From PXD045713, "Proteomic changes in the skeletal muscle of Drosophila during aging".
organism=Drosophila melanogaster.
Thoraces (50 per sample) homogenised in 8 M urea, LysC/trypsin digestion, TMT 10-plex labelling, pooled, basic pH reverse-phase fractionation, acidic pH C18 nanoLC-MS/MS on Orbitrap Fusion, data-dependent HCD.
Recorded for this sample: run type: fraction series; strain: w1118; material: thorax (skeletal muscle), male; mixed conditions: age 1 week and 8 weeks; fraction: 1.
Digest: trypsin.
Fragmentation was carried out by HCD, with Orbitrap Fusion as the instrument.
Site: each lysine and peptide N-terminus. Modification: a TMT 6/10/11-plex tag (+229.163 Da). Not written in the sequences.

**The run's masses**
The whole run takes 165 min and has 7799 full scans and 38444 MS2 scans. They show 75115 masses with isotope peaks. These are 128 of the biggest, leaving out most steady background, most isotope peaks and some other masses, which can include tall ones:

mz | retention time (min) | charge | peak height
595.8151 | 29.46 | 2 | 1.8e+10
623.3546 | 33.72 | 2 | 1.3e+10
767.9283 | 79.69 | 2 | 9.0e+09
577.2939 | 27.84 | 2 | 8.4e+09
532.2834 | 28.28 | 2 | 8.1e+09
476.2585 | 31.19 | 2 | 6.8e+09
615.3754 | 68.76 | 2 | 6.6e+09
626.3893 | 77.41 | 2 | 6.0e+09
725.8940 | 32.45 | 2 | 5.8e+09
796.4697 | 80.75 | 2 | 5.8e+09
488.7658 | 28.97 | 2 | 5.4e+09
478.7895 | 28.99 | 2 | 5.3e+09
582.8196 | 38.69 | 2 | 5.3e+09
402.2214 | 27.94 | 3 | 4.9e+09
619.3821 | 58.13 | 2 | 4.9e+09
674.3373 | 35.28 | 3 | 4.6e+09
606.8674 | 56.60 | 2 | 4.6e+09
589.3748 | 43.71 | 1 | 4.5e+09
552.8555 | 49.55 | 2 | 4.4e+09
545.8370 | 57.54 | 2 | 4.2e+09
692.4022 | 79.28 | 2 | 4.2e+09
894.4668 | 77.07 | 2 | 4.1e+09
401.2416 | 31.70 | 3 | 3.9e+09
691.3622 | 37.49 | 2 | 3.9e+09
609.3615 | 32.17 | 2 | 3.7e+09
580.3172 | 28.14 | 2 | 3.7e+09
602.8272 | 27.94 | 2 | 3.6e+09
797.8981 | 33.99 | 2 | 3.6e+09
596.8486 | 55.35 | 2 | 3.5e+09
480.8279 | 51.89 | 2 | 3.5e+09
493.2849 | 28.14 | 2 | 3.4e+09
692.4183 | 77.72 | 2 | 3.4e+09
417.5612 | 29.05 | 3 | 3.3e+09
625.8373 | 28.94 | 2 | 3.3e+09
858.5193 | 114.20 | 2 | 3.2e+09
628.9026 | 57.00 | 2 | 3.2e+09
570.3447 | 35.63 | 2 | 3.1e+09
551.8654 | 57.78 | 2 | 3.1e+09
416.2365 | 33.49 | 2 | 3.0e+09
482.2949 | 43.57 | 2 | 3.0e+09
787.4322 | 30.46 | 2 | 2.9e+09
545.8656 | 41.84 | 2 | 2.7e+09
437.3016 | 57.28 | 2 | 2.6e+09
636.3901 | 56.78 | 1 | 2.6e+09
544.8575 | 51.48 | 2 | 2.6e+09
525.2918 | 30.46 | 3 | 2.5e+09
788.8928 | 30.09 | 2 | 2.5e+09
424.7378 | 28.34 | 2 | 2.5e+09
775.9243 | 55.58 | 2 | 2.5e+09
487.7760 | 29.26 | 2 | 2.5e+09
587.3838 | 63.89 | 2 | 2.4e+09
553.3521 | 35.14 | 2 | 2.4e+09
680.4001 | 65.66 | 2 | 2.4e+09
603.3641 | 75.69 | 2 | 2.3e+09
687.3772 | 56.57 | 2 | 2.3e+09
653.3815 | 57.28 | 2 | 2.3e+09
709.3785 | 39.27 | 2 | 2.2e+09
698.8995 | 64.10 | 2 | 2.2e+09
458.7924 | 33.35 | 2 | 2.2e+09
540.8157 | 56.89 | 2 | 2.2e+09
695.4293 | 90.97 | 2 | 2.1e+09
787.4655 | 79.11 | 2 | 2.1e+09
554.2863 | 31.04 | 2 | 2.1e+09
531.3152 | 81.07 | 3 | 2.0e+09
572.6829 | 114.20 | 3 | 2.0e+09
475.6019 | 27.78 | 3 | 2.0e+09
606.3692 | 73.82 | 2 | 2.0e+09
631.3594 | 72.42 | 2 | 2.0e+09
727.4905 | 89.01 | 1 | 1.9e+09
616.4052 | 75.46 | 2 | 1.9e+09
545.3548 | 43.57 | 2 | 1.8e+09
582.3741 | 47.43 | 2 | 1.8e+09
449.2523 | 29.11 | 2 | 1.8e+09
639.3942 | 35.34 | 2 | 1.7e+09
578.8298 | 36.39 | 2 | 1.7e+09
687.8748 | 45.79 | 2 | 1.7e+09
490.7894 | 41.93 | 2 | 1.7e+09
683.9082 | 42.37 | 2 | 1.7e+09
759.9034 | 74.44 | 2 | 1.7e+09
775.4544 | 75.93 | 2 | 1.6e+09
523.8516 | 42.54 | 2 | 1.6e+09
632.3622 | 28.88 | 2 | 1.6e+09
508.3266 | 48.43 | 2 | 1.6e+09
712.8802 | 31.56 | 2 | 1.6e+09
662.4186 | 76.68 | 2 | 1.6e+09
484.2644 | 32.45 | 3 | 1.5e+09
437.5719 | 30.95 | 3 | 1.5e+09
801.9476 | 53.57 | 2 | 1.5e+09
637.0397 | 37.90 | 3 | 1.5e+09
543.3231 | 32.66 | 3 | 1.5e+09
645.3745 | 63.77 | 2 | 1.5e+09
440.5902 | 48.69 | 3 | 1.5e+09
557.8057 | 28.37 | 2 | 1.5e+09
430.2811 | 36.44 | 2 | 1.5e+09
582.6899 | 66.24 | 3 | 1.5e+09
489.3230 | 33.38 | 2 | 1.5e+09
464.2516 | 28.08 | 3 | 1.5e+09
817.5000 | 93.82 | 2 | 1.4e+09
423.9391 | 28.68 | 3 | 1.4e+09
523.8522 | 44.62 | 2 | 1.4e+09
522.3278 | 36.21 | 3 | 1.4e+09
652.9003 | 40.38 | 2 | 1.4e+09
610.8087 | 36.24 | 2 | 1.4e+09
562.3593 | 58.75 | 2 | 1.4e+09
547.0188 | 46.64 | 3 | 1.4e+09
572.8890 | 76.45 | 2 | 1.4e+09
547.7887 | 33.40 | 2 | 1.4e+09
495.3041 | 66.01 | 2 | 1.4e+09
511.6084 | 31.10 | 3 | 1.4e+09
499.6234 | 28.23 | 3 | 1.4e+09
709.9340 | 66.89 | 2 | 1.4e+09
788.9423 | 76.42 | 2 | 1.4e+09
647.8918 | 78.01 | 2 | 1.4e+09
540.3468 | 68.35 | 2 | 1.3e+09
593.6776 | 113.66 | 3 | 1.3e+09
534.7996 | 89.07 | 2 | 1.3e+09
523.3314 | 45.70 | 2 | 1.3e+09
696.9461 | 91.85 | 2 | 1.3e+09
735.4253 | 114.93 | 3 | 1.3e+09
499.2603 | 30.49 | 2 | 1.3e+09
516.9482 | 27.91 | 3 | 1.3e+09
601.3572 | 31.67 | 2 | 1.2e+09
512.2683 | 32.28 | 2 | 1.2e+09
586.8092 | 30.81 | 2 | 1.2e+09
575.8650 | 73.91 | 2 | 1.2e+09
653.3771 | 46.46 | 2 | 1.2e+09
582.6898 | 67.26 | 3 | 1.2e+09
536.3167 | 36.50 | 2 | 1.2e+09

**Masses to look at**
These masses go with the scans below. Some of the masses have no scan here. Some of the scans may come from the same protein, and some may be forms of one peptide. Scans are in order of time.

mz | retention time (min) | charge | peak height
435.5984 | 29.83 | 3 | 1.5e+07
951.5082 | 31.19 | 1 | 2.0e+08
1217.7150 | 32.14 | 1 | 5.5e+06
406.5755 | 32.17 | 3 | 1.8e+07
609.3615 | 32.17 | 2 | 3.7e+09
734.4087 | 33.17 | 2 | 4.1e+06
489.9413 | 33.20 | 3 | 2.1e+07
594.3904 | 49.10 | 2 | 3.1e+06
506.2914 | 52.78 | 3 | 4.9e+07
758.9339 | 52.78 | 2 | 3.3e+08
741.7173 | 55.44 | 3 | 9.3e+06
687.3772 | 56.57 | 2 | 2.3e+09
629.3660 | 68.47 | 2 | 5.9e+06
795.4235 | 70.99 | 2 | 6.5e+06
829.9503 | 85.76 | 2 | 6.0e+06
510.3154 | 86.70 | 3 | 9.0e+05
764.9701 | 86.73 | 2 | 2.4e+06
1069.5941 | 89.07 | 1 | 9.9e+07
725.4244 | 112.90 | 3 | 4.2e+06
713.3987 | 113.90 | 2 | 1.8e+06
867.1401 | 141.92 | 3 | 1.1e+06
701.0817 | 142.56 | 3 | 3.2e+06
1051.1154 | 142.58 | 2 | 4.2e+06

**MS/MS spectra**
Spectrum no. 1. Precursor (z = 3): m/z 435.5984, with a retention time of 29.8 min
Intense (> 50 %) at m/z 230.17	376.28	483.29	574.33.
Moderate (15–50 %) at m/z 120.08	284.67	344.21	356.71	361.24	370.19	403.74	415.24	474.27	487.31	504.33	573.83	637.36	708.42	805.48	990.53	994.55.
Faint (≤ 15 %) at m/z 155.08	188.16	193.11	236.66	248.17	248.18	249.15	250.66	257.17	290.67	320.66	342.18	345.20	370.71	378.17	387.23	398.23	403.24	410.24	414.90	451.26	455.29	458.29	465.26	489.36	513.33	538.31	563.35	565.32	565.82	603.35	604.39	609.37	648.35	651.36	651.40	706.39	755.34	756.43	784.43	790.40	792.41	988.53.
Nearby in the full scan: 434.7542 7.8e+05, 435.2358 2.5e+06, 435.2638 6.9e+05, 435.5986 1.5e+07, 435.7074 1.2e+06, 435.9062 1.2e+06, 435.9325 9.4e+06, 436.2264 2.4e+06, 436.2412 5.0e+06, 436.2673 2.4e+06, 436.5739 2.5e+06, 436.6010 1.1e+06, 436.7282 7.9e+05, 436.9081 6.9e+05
Assignments:
intact tag 230.17
y1 376.28
b2-NH3 483.29
b4-NH3 637.36
immonium F 120.08
y2 504.33
y2-NH3 487.31
y5 805.48
b1 344.21
y4 708.42
y3 651.40
b5-NH3 784.43
b2 2+ 250.66
b3-NH3 2+ 290.67
y5 2+ 403.24
b6 2+ 465.26
Assignment: NRPGFQK, probability 0.99
From: Ferritin light chain (Fer2LCH, Q9VA83)

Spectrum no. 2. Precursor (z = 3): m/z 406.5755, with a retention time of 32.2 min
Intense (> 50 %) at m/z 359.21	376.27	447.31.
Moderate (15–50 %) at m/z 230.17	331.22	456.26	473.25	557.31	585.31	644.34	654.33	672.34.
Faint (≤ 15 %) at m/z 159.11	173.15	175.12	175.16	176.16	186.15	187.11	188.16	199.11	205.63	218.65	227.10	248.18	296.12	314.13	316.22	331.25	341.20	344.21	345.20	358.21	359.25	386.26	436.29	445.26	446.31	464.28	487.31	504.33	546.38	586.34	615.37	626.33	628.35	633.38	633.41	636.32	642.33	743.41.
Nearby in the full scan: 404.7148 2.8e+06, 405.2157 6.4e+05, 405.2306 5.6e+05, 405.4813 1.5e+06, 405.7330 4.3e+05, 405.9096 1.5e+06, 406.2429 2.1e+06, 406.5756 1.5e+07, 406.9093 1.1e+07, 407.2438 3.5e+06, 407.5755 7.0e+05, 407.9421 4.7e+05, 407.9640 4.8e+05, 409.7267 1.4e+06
Assignments:
y2 447.31
b1 359.21
y1 376.27
b3 585.31
intact tag 230.17
b4-H2O 654.33
b4 672.34
a1 331.22
a3 557.31
b2 456.26
a4 644.34
internal-SV-CO 159.11
y3 546.38
y4 633.41
internal-PES-H2O 296.12
internal-PE 227.10
y1-NH3 359.25
internal-PES 314.13
internal-PE-CO 199.11
internal-SV 187.11
Assignment: EPESVAK, probability 0.99
From: Glucose-6-phosphate isomerase (Pgi, P52029)

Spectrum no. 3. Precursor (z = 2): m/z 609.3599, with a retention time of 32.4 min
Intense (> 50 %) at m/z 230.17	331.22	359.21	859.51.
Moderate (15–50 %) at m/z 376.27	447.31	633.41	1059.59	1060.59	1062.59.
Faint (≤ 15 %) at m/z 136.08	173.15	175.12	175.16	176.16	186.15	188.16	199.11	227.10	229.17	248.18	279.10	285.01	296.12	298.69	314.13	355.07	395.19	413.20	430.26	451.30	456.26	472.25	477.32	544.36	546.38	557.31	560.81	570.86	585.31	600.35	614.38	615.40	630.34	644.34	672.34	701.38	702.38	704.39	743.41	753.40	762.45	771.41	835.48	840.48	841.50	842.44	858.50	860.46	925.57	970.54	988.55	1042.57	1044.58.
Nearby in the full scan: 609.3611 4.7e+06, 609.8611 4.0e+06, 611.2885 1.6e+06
Same neutral mass as scan 2, in a different charge state and at about the same time. Recurring here: that scan's b1, b2, b3, b4, y1, y2, y3 and y4.
Assignments:
y6 859.51
intact tag 230.17
b1 359.21
a1 331.22
y1 376.27
y2 447.31
y4 633.41
b4 672.34
b5 771.41
b3 585.31
y3 546.38
b6 842.44
y5 762.45
a5 743.41
internal-PE 227.10
precursor-H2O 2+ 600.35
internal-PES 314.13
a3 557.31
internal-PE-CO 199.11
y6-H2O 841.50
b2 456.26
y6 2+ 430.26
internal-PESV 413.20
a4 644.34
b5-H2O 753.40
y4-H2O 615.40
internal-PES-H2O 296.12
Assignment: EPESVAK, probability 0.99
From: Glucose-6-phosphate isomerase (Pgi, P52029)

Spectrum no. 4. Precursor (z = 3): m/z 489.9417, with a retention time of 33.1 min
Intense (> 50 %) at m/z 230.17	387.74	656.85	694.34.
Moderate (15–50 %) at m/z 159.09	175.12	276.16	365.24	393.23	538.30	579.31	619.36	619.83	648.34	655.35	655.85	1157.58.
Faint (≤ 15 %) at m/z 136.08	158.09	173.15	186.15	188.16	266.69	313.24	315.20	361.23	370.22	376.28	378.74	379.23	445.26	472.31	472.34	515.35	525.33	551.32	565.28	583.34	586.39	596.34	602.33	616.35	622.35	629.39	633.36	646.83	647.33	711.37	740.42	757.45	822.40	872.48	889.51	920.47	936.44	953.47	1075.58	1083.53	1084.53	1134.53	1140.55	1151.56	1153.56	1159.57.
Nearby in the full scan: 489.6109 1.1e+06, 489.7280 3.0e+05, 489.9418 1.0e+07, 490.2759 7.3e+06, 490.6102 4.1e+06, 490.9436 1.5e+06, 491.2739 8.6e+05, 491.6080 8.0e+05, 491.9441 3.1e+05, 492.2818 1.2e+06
Assignments:
intact tag 230.17
b3 694.34
y4 2+ 387.74
b1 393.23
y1 175.12
immonium W 159.09
b2 579.31
a1 365.24
y6 2+ 538.30
y2-NH3 515.35
y3-NH3 629.39
immonium Y 136.08
y4-NH3 2+ 379.23
b4 822.40
a2 551.32
y5-NH3 872.48
y3-NH3 2+ 315.20
y1-NH3 158.09
b5 936.44
y5 2+ 445.26
y5 889.51
y4-NH3 757.45
y6 1075.58
y2 2+ 266.69
internal-NK 472.31
Assignment: YWDQNKR, probability 0.99
From: Aspartate aminotransferase, cytoplasmic (Got1, Q8IHB4)

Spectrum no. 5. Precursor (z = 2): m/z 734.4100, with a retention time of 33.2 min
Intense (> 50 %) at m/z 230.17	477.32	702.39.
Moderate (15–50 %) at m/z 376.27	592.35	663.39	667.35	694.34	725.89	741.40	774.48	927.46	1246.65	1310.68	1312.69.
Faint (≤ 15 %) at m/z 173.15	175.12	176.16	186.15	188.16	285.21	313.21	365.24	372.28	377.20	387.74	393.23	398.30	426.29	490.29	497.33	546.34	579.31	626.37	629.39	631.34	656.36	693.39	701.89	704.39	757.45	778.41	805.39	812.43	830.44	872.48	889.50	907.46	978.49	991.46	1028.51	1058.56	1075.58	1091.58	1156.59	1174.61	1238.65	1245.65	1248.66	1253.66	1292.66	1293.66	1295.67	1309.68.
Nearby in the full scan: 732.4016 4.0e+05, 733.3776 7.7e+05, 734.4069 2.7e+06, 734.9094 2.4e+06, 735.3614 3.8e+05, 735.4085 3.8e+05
The same neutral mass as scan 4, at another charge and at about the same time. Recurring here: scan 4's b1, b2, b3, y1, y4 2+, y5 and y6.
Assignments:
intact tag 230.17
b3 694.34
precursor-NH3 2+ 725.89
y4 774.48
b1 393.23
y6 1075.58
y4 2+ 387.74
y4-NH3 757.45
a1 365.24
y1 175.12
y5 889.50
b2 579.31
y6-NH3 1058.56
y3-NH3 629.39
y5-NH3 872.48
Assignment: YWDQNKR, probability 0.99
From: Aspartate aminotransferase, cytoplasmic (Got1, Q8IHB4)
Probable co-eluting peptide: M[+15.9949]LAEDADTK, charge 2, m/z 734.39; its peaks: y1 376.27, y2 477.32, b2 490.29, y3 592.35, y4 663.39, y5 778.41, b5 805.39, y6 907.46, y7 978.49, b7 991.46, y8 1091.58

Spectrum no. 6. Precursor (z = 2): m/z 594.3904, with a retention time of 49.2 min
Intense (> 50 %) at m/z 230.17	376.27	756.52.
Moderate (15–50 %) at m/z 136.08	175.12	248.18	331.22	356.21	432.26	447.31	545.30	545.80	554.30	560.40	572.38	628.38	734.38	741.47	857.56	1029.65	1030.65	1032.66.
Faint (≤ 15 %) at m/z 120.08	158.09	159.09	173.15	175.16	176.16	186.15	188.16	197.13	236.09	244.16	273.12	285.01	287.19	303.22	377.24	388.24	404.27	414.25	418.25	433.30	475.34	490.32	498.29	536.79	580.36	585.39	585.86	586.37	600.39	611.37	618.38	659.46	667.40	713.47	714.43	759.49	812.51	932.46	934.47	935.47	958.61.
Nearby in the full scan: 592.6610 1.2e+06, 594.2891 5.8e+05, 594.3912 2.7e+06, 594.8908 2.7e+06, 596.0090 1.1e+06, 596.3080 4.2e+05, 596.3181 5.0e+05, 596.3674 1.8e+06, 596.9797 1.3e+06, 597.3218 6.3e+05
Assignments:
intact tag 230.17
y5 756.52
y1 376.27
b1 331.22
b2 432.26
y2 447.31
y3 560.40
b5 741.47
y6 857.56
b4 628.38
a1 303.22
a2 404.27
b6 812.51
a4 600.39
precursor-H2O 2+ 585.39
b2-H2O 414.25
y4 659.46
a5 713.47
Assignment: TTPVLAK, probability 0.95
From: Spliceosome-associated protein CWC27 homolog (Dmel\CG10907, Q9VTN7)

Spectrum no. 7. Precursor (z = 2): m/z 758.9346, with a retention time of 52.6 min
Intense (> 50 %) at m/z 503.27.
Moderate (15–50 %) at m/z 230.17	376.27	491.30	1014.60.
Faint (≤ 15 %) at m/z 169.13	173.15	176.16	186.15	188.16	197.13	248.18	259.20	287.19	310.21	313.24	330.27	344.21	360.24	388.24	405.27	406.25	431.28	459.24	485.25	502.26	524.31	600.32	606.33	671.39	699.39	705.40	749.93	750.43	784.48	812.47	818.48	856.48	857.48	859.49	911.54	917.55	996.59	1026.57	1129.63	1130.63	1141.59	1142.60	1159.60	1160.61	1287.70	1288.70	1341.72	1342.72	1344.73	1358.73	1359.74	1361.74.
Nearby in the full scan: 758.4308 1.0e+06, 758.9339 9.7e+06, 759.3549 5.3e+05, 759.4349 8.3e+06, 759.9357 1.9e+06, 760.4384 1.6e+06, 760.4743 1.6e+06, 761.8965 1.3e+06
Assignments:
b3 503.27
y1 376.27
intact tag 230.17
y7 1014.60
y2 491.30
y3 606.33
b5 699.39
b6 812.47
y4 705.40
y5 818.48
b2 388.24
a5 671.39
b8 1026.57
b1 287.19
b9 M+1 1142.60
b9 1141.59
b7 911.54
a2 360.24
b4 600.32
a6 784.48
b3-H2O 485.25
internal-PVL 310.21
internal-PV 197.13
internal-PV-CO 169.13
a1 259.20
y6 917.55
y8 M+1 1130.63
precursor-H2O 2+ 749.93
y7-H2O 996.59
internal-PVLVD 524.31
y8 1129.63
Assignment: GTDPVLVDDK, probability 0.99
From: Glucose-6-phosphate isomerase (Pgi, P52029)

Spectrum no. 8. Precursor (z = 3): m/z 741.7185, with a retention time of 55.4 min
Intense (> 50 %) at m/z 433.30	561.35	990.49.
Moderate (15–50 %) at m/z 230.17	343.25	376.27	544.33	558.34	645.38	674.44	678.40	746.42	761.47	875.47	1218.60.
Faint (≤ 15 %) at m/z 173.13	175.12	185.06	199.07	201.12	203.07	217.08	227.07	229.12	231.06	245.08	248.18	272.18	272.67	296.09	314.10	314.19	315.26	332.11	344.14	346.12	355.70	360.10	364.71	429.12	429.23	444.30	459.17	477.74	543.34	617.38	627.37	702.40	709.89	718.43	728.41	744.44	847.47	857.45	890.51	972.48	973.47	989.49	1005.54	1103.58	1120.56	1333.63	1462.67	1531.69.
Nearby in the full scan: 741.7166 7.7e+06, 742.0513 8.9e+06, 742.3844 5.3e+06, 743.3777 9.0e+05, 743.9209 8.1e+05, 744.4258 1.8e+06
Assignments:
y2 433.30
y3 561.35
b7 990.49
intact tag 230.17
b6 875.47
y1 376.27
y3-NH3 544.33
b5 746.42
b4 645.38
y5 761.47
y4 674.44
b3 558.34
b9 1218.60
b1 343.25
b8 1103.58
b10 1333.63
internal-ED 245.08
internal-SI 201.12
b12-H2O 1531.69
b2 444.30
b5-H2O 728.41
internal-DES-H2O 314.10
internal-SI-CO 173.13
internal-DL 229.12
y3-H2O 543.34
internal-DLD 344.14
internal-DD 231.06
a1 315.26
b4-H2O 627.37
a6 847.47
b7-H2O 972.48
a5 718.43
internal-ES 217.08
internal-TED 346.12
a4 617.38
y3-NH3 2+ 272.67
internal-ES-H2O 199.07
y6 890.51
internal-ED-H2O 227.07
y8 1120.56
b11 1462.67
b6-H2O 857.45
y7 1005.54
b7-NH3 973.47
internal-DDE 360.10
internal-DD-CO 203.07
internal-DES 332.11
internal-DLDD 459.17
y5-NH3 744.44
Assignment: ITNSTEDLDDESIQGK, probability 0.99
From: Stromal interaction molecule homolog (Stim, P83094)

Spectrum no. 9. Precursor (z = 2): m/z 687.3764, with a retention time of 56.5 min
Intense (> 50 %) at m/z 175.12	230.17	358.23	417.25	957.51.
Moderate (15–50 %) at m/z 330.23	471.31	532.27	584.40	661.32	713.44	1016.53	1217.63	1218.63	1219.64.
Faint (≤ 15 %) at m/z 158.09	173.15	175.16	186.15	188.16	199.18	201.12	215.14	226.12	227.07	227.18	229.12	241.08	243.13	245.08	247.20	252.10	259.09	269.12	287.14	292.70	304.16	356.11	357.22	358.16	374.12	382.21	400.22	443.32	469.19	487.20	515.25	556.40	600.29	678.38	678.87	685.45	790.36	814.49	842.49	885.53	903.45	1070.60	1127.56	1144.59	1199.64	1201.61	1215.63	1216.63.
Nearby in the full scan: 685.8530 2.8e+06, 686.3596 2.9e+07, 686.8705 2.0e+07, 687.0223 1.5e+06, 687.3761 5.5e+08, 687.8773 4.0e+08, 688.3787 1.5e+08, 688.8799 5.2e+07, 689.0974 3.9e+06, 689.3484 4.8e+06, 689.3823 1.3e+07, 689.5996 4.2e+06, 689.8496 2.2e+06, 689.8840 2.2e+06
Assignments:
y3 417.25
y1 175.12
b1 358.23
intact tag 230.17
b6 957.51
b2 471.31
b3 584.40
a1 330.23
b4 713.44
y4 532.27
y5 661.32
y8 1016.53
y7 903.45
y2-NH3 287.14
b5 842.49
y1-NH3 158.09
internal-IE 243.13
a2 443.32
y6 790.36
y2 304.16
y3-NH3 400.22
internal-EED-H2O 356.11
precursor-NH3 2+ 678.87
internal-IEED 487.20
y4-NH3 515.25
internal-EED 374.12
b7 1070.60
internal-IE-CO 215.14
internal-ED 245.08
a3 556.40
a4 685.45
internal-DL-CO 201.12
precursor-H2O 2+ 678.38
internal-EE-H2O 241.08
a5 814.49
b8 1199.64
internal-EDL 358.16
internal-DL 229.12
internal-EE 259.09
internal-LI 227.18
internal-ED-H2O 227.07
internal-LI-CO 199.18
Assignment: QLIEEDLER, probability 0.70

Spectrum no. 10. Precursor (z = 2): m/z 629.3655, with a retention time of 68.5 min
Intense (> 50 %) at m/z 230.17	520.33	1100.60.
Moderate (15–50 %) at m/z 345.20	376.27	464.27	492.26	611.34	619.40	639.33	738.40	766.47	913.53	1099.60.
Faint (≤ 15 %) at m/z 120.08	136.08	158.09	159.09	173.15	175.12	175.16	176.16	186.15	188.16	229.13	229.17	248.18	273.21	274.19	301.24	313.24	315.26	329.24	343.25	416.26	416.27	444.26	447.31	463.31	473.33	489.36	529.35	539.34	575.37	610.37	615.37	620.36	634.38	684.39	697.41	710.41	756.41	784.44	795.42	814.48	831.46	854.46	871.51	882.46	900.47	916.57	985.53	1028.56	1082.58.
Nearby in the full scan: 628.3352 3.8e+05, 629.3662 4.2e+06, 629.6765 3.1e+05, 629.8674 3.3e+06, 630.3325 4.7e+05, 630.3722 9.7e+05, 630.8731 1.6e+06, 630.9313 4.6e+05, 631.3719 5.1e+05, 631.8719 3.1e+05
Assignments:
intact tag 230.17
y3 520.33
b3 639.33
b1 345.20
y1 376.27
b2 492.26
b4 738.40
y4 619.40
y6 913.53
y5 766.47
a2 464.27
a3 611.34
y2 463.31
b5 795.42
immonium F 120.08
a4 710.41
b6 882.46
precursor-H2O 2+ 620.36
a6 854.46
Assignment: DFFVGSK, probability 0.99
From: RE01365p (nmdyn-D7, Q8SZV8)

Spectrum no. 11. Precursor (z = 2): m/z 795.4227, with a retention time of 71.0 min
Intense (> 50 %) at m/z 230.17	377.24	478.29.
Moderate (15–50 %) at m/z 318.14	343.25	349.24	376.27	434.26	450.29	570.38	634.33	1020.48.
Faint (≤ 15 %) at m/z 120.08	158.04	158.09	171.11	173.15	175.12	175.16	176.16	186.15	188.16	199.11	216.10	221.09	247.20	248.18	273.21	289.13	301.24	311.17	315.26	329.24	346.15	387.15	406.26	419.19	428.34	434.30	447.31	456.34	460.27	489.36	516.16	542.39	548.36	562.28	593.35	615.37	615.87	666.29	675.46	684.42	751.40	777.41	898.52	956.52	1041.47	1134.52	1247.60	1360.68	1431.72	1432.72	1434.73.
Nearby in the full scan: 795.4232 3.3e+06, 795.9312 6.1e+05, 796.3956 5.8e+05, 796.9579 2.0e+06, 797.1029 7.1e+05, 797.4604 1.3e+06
Assignments:
intact tag 230.17
y6 634.33
b1 343.25
y10 1020.48
b3 570.38
a1 315.26
b2 456.34
y1 175.12
y12 1247.60
b7 956.52
y11 1134.52
internal-PSSD 387.15
a3 542.39
y1-NH3 158.09
a2 428.34
y3-NH3 346.15
y2-NH3 289.13
internal-SAG 216.10
Assignment: LLNPSSDISAGMR, probability 0.90
From: [F-actin]-monooxygenase Mical (Mical, Q86BA1)

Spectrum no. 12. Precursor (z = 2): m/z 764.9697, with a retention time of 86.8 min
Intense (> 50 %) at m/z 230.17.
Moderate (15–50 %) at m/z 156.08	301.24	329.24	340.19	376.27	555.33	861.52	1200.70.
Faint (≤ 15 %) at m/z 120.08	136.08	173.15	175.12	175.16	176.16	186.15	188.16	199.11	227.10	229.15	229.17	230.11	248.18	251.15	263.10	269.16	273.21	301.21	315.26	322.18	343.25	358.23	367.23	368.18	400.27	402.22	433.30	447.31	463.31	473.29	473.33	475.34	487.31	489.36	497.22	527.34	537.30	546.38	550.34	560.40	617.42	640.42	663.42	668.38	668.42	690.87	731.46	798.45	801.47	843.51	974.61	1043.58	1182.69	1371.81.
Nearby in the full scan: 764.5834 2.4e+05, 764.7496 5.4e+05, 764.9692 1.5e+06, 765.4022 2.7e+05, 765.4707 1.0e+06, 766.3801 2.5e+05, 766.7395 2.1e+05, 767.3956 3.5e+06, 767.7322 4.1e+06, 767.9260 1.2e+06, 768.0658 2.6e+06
Assignments:
intact tag 230.17
y6 861.52
b1 329.24
a1 301.24
y9 1200.70
y1 376.27
internal-PEI 340.19
b3 555.33
internal-PE 227.10
y3 550.34
b4 668.42
y2 463.31
y4 663.42
y7 974.61
a4 640.42
internal-PT 199.11
a3 527.34
y6-H2O 843.51
y9-H2O 1182.69
internal-PEI-H2O 322.18
Assignment: VPEIPTLSSK, probability 0.98
From: [F-actin]-monooxygenase Mical (Mical, Q86BA1)

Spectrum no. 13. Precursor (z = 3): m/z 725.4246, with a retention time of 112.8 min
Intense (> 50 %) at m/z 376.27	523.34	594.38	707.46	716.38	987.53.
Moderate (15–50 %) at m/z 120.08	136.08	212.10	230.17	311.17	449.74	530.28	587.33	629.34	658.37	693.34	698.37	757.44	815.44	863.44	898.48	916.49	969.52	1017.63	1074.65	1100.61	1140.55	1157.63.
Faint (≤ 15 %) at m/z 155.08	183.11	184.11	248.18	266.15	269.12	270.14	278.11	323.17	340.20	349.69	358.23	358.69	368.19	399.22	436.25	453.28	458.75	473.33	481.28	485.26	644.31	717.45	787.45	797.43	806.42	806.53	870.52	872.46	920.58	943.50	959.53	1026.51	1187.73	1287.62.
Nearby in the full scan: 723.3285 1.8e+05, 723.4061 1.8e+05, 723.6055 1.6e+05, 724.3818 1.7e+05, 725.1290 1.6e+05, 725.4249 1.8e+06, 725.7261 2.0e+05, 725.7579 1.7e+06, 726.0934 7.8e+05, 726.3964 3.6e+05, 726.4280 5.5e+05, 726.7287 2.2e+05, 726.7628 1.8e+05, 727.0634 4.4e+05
Assignments:
y3 594.38
y4 707.46
y2 523.34
b8 987.53
b5 716.38
y1 376.27
b4 629.34
intact tag 230.17
b3 530.28
b7 916.49
b6 815.44
internal-PN 212.10
b9 1100.61
b7-H2O 898.48
b10 1157.63
b8-H2O 969.52
y7 1017.63
b5-H2O 698.37
y8 1074.65
internal-PNV 311.17
immonium F 120.08
internal-GPN 269.12
y5 806.53
internal-GPNV 368.19
a6 787.45
b6-H2O 797.43
a8 959.53
b1 358.23
y6 920.58
internal-GP 155.08
internal-PN-CO 184.11
y9 1187.73
Assignment: QGDVSVTAIGPNVLAFK, probability 0.99
From: Maltase A3 (Mal-A3, P07192)

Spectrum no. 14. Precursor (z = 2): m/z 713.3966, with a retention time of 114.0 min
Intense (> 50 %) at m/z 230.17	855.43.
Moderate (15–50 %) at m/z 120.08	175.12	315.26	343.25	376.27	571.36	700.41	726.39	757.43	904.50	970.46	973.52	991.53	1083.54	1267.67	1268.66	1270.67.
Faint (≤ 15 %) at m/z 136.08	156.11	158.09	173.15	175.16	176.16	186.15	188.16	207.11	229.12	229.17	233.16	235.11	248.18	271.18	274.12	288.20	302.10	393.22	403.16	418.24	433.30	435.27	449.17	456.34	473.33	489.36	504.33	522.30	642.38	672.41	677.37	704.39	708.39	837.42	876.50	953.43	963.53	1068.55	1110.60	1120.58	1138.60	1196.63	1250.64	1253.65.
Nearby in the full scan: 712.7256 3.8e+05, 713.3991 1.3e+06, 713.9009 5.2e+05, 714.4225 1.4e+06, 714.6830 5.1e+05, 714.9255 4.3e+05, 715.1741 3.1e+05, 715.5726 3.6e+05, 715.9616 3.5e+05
Assignments:
intact tag 230.17
y7 855.43
y1 175.12
immonium F 120.08
b3 571.36
b1 343.25
y9 1083.54
a1 315.26
b5 757.43
y6 726.39
b7 991.53
b6 904.50
y8 970.46
b7-H2O 973.52
b4 700.41
b2 456.34
y2-NH3 271.18
a6 876.50
y1-NH3 158.09
a8 1110.60
b8-H2O 1120.58
y7-H2O 837.42
precursor-H2O 2+ 704.39
internal-FS 235.11
b8 1138.60
a7 963.53
y3-NH3 418.24
y2 288.20
y4 522.30
internal-DEG 302.10
internal-FS-CO 207.11
y3 435.27
a4 672.41
y6-H2O 708.39
y8-NH3 953.43
internal-DEGF 449.17
internal-ID 229.12
Assignment: IIDEGFSFLR, probability 0.99
From: Uncharacterized protein (Dmel\CG10011, Q9VAU5)

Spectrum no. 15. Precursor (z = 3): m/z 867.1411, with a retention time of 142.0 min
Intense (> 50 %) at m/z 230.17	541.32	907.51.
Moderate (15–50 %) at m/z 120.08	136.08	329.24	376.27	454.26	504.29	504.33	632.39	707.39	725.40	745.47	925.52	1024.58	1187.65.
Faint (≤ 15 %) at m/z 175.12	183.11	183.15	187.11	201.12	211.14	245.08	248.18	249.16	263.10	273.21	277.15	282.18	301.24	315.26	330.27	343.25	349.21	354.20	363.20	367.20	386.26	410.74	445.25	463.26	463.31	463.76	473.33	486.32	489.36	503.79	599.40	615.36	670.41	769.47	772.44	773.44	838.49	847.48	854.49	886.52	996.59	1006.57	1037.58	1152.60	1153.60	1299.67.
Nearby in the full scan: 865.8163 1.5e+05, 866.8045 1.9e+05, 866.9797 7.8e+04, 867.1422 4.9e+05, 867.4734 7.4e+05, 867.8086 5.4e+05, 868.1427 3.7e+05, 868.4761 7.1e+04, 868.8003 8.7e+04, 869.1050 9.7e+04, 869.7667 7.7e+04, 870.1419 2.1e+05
Assignments:
intact tag 230.17
b3 541.32
b7-H2O 907.51
y2 504.33
immonium Y 136.08
y3 632.39
y4 745.47
b1 329.24
b8 1024.58
immonium F 120.08
b5 725.40
b7 925.52
b5-H2O 707.39
b9 1187.65
y2-H2O 486.32
b6 838.49
y3-NH3 615.36
y7 M+1 1153.60
y8 1299.67
internal-DE 245.08
a1 301.24
y7 1152.60
internal-YL-CO 249.16
internal-FD 263.10
internal-YL 277.15
y6 1037.58
internal-SL 201.12
b8-H2O 1006.57
internal-SL-H2O 183.11
a8 996.59
internal-SV 187.11
internal-LQK 599.40
Assignment: VPDPSLSVYLFDEYLQKQ, probability 0.99
From: Ferritin light chain (Fer2LCH, Q9VA83)

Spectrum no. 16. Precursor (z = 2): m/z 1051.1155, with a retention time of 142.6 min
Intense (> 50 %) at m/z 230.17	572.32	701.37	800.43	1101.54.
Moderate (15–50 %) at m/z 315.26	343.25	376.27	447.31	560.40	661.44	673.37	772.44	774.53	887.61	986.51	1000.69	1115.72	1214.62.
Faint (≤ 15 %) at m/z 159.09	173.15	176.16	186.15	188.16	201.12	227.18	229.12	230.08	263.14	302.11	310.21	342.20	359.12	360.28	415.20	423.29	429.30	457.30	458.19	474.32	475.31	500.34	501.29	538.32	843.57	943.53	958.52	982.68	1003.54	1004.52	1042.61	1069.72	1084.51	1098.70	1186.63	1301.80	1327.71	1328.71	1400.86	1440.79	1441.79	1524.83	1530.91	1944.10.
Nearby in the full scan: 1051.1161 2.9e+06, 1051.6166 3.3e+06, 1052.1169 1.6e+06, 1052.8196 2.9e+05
Assignments:
intact tag 230.17
b4 701.37
b3 572.32
b5 800.43
b7 1101.54
y1 376.27
y7 1000.69
y2 447.31
y4 661.44
b1 343.25
y8 1115.72
y3 560.40
b6 986.51
a1 315.26
y5 774.53
a5 772.44
y6 887.61
a4 673.37
b8 1214.62
b2 457.30
y9 1301.80
b9 M+1 1328.71
a6 958.52
b9 1327.71
internal-NDE 359.12
internal-DLL 342.20
immonium W 159.09
b10 M+1 1441.79
precursor-NH3 2+ 1042.61
internal-WD 302.11
b10 1440.79
internal-EV-CO 201.12
internal-EV 229.12
internal-LL 227.18
internal-NDEV 458.19
y10 1400.86
a8 1186.63
b7-NH3 1084.51
y8-NH3 1098.70
internal-ND 230.08
internal-EVW 415.20
a2 429.30
y7-H2O 982.68
Assignment: INDEVWDLLLTLAK, probability 0.99
From: Glucose-6-phosphate isomerase (Pgi, P52029)

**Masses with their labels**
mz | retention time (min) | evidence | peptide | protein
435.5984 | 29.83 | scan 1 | NRPGFQK | Fer2LCH
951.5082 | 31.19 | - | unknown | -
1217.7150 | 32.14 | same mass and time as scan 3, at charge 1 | EPESVAK | Pgi
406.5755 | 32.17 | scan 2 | EPESVAK | Pgi
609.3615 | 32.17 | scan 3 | EPESVAK | Pgi
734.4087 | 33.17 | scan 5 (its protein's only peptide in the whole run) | YWDQNKR | Got1 (rests on one peptide)
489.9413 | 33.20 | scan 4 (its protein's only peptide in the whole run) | YWDQNKR | Got1 (rests on one peptide)
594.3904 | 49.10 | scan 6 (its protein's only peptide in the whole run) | TTPVLAK | Spliceosome-associated protein CWC27 homolog (Q9VTN7) (rests on one peptide)
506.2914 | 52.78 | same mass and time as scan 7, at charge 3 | GTDPVLVDDK | Pgi
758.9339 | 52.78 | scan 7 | GTDPVLVDDK | Pgi
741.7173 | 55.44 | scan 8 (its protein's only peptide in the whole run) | ITNSTEDLDDESIQGK | Stim (rests on one peptide)
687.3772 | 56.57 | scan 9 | QLIEEDLER (uncertain) | -
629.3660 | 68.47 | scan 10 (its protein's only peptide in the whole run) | DFFVGSK | nmdyn-D7 (rests on one peptide)
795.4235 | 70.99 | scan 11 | LLNPSSDISAGMR | Mical
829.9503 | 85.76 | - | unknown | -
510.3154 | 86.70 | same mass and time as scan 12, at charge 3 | VPEIPTLSSK | Mical
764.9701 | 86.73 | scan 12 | VPEIPTLSSK | Mical
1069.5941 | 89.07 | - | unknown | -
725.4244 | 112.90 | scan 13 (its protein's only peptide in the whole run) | QGDVSVTAIGPNVLAFK | Mal-A3 (rests on one peptide)
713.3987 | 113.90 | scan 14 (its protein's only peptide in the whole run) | IIDEGFSFLR | Uncharacterized protein (Q9VAU5) (rests on one peptide)
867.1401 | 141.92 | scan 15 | VPDPSLSVYLFDEYLQKQ | Fer2LCH
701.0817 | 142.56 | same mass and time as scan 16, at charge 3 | INDEVWDLLLTLAK | Pgi
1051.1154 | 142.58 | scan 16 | INDEVWDLLLTLAK | Pgi

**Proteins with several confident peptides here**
- Scans 1 and 15: 2 peptides of Ferritin light chain (Fer2LCH, Q9VA83). These scans cover residues 85-91 and 210-227 of its 227 residues.
- Scans 2, 3, 7 and 16: 3 peptides of Glucose-6-phosphate isomerase (Pgi, P52029). These scans cover residues 65-78, 112-121 and 239-245 of its 558 residues.
- Scans 11 and 12: 2 peptides of [F-actin]-monooxygenase Mical (Mical, Q86BA1). These scans cover residues 3227-3239 and 4034-4043 of its 4723 residues.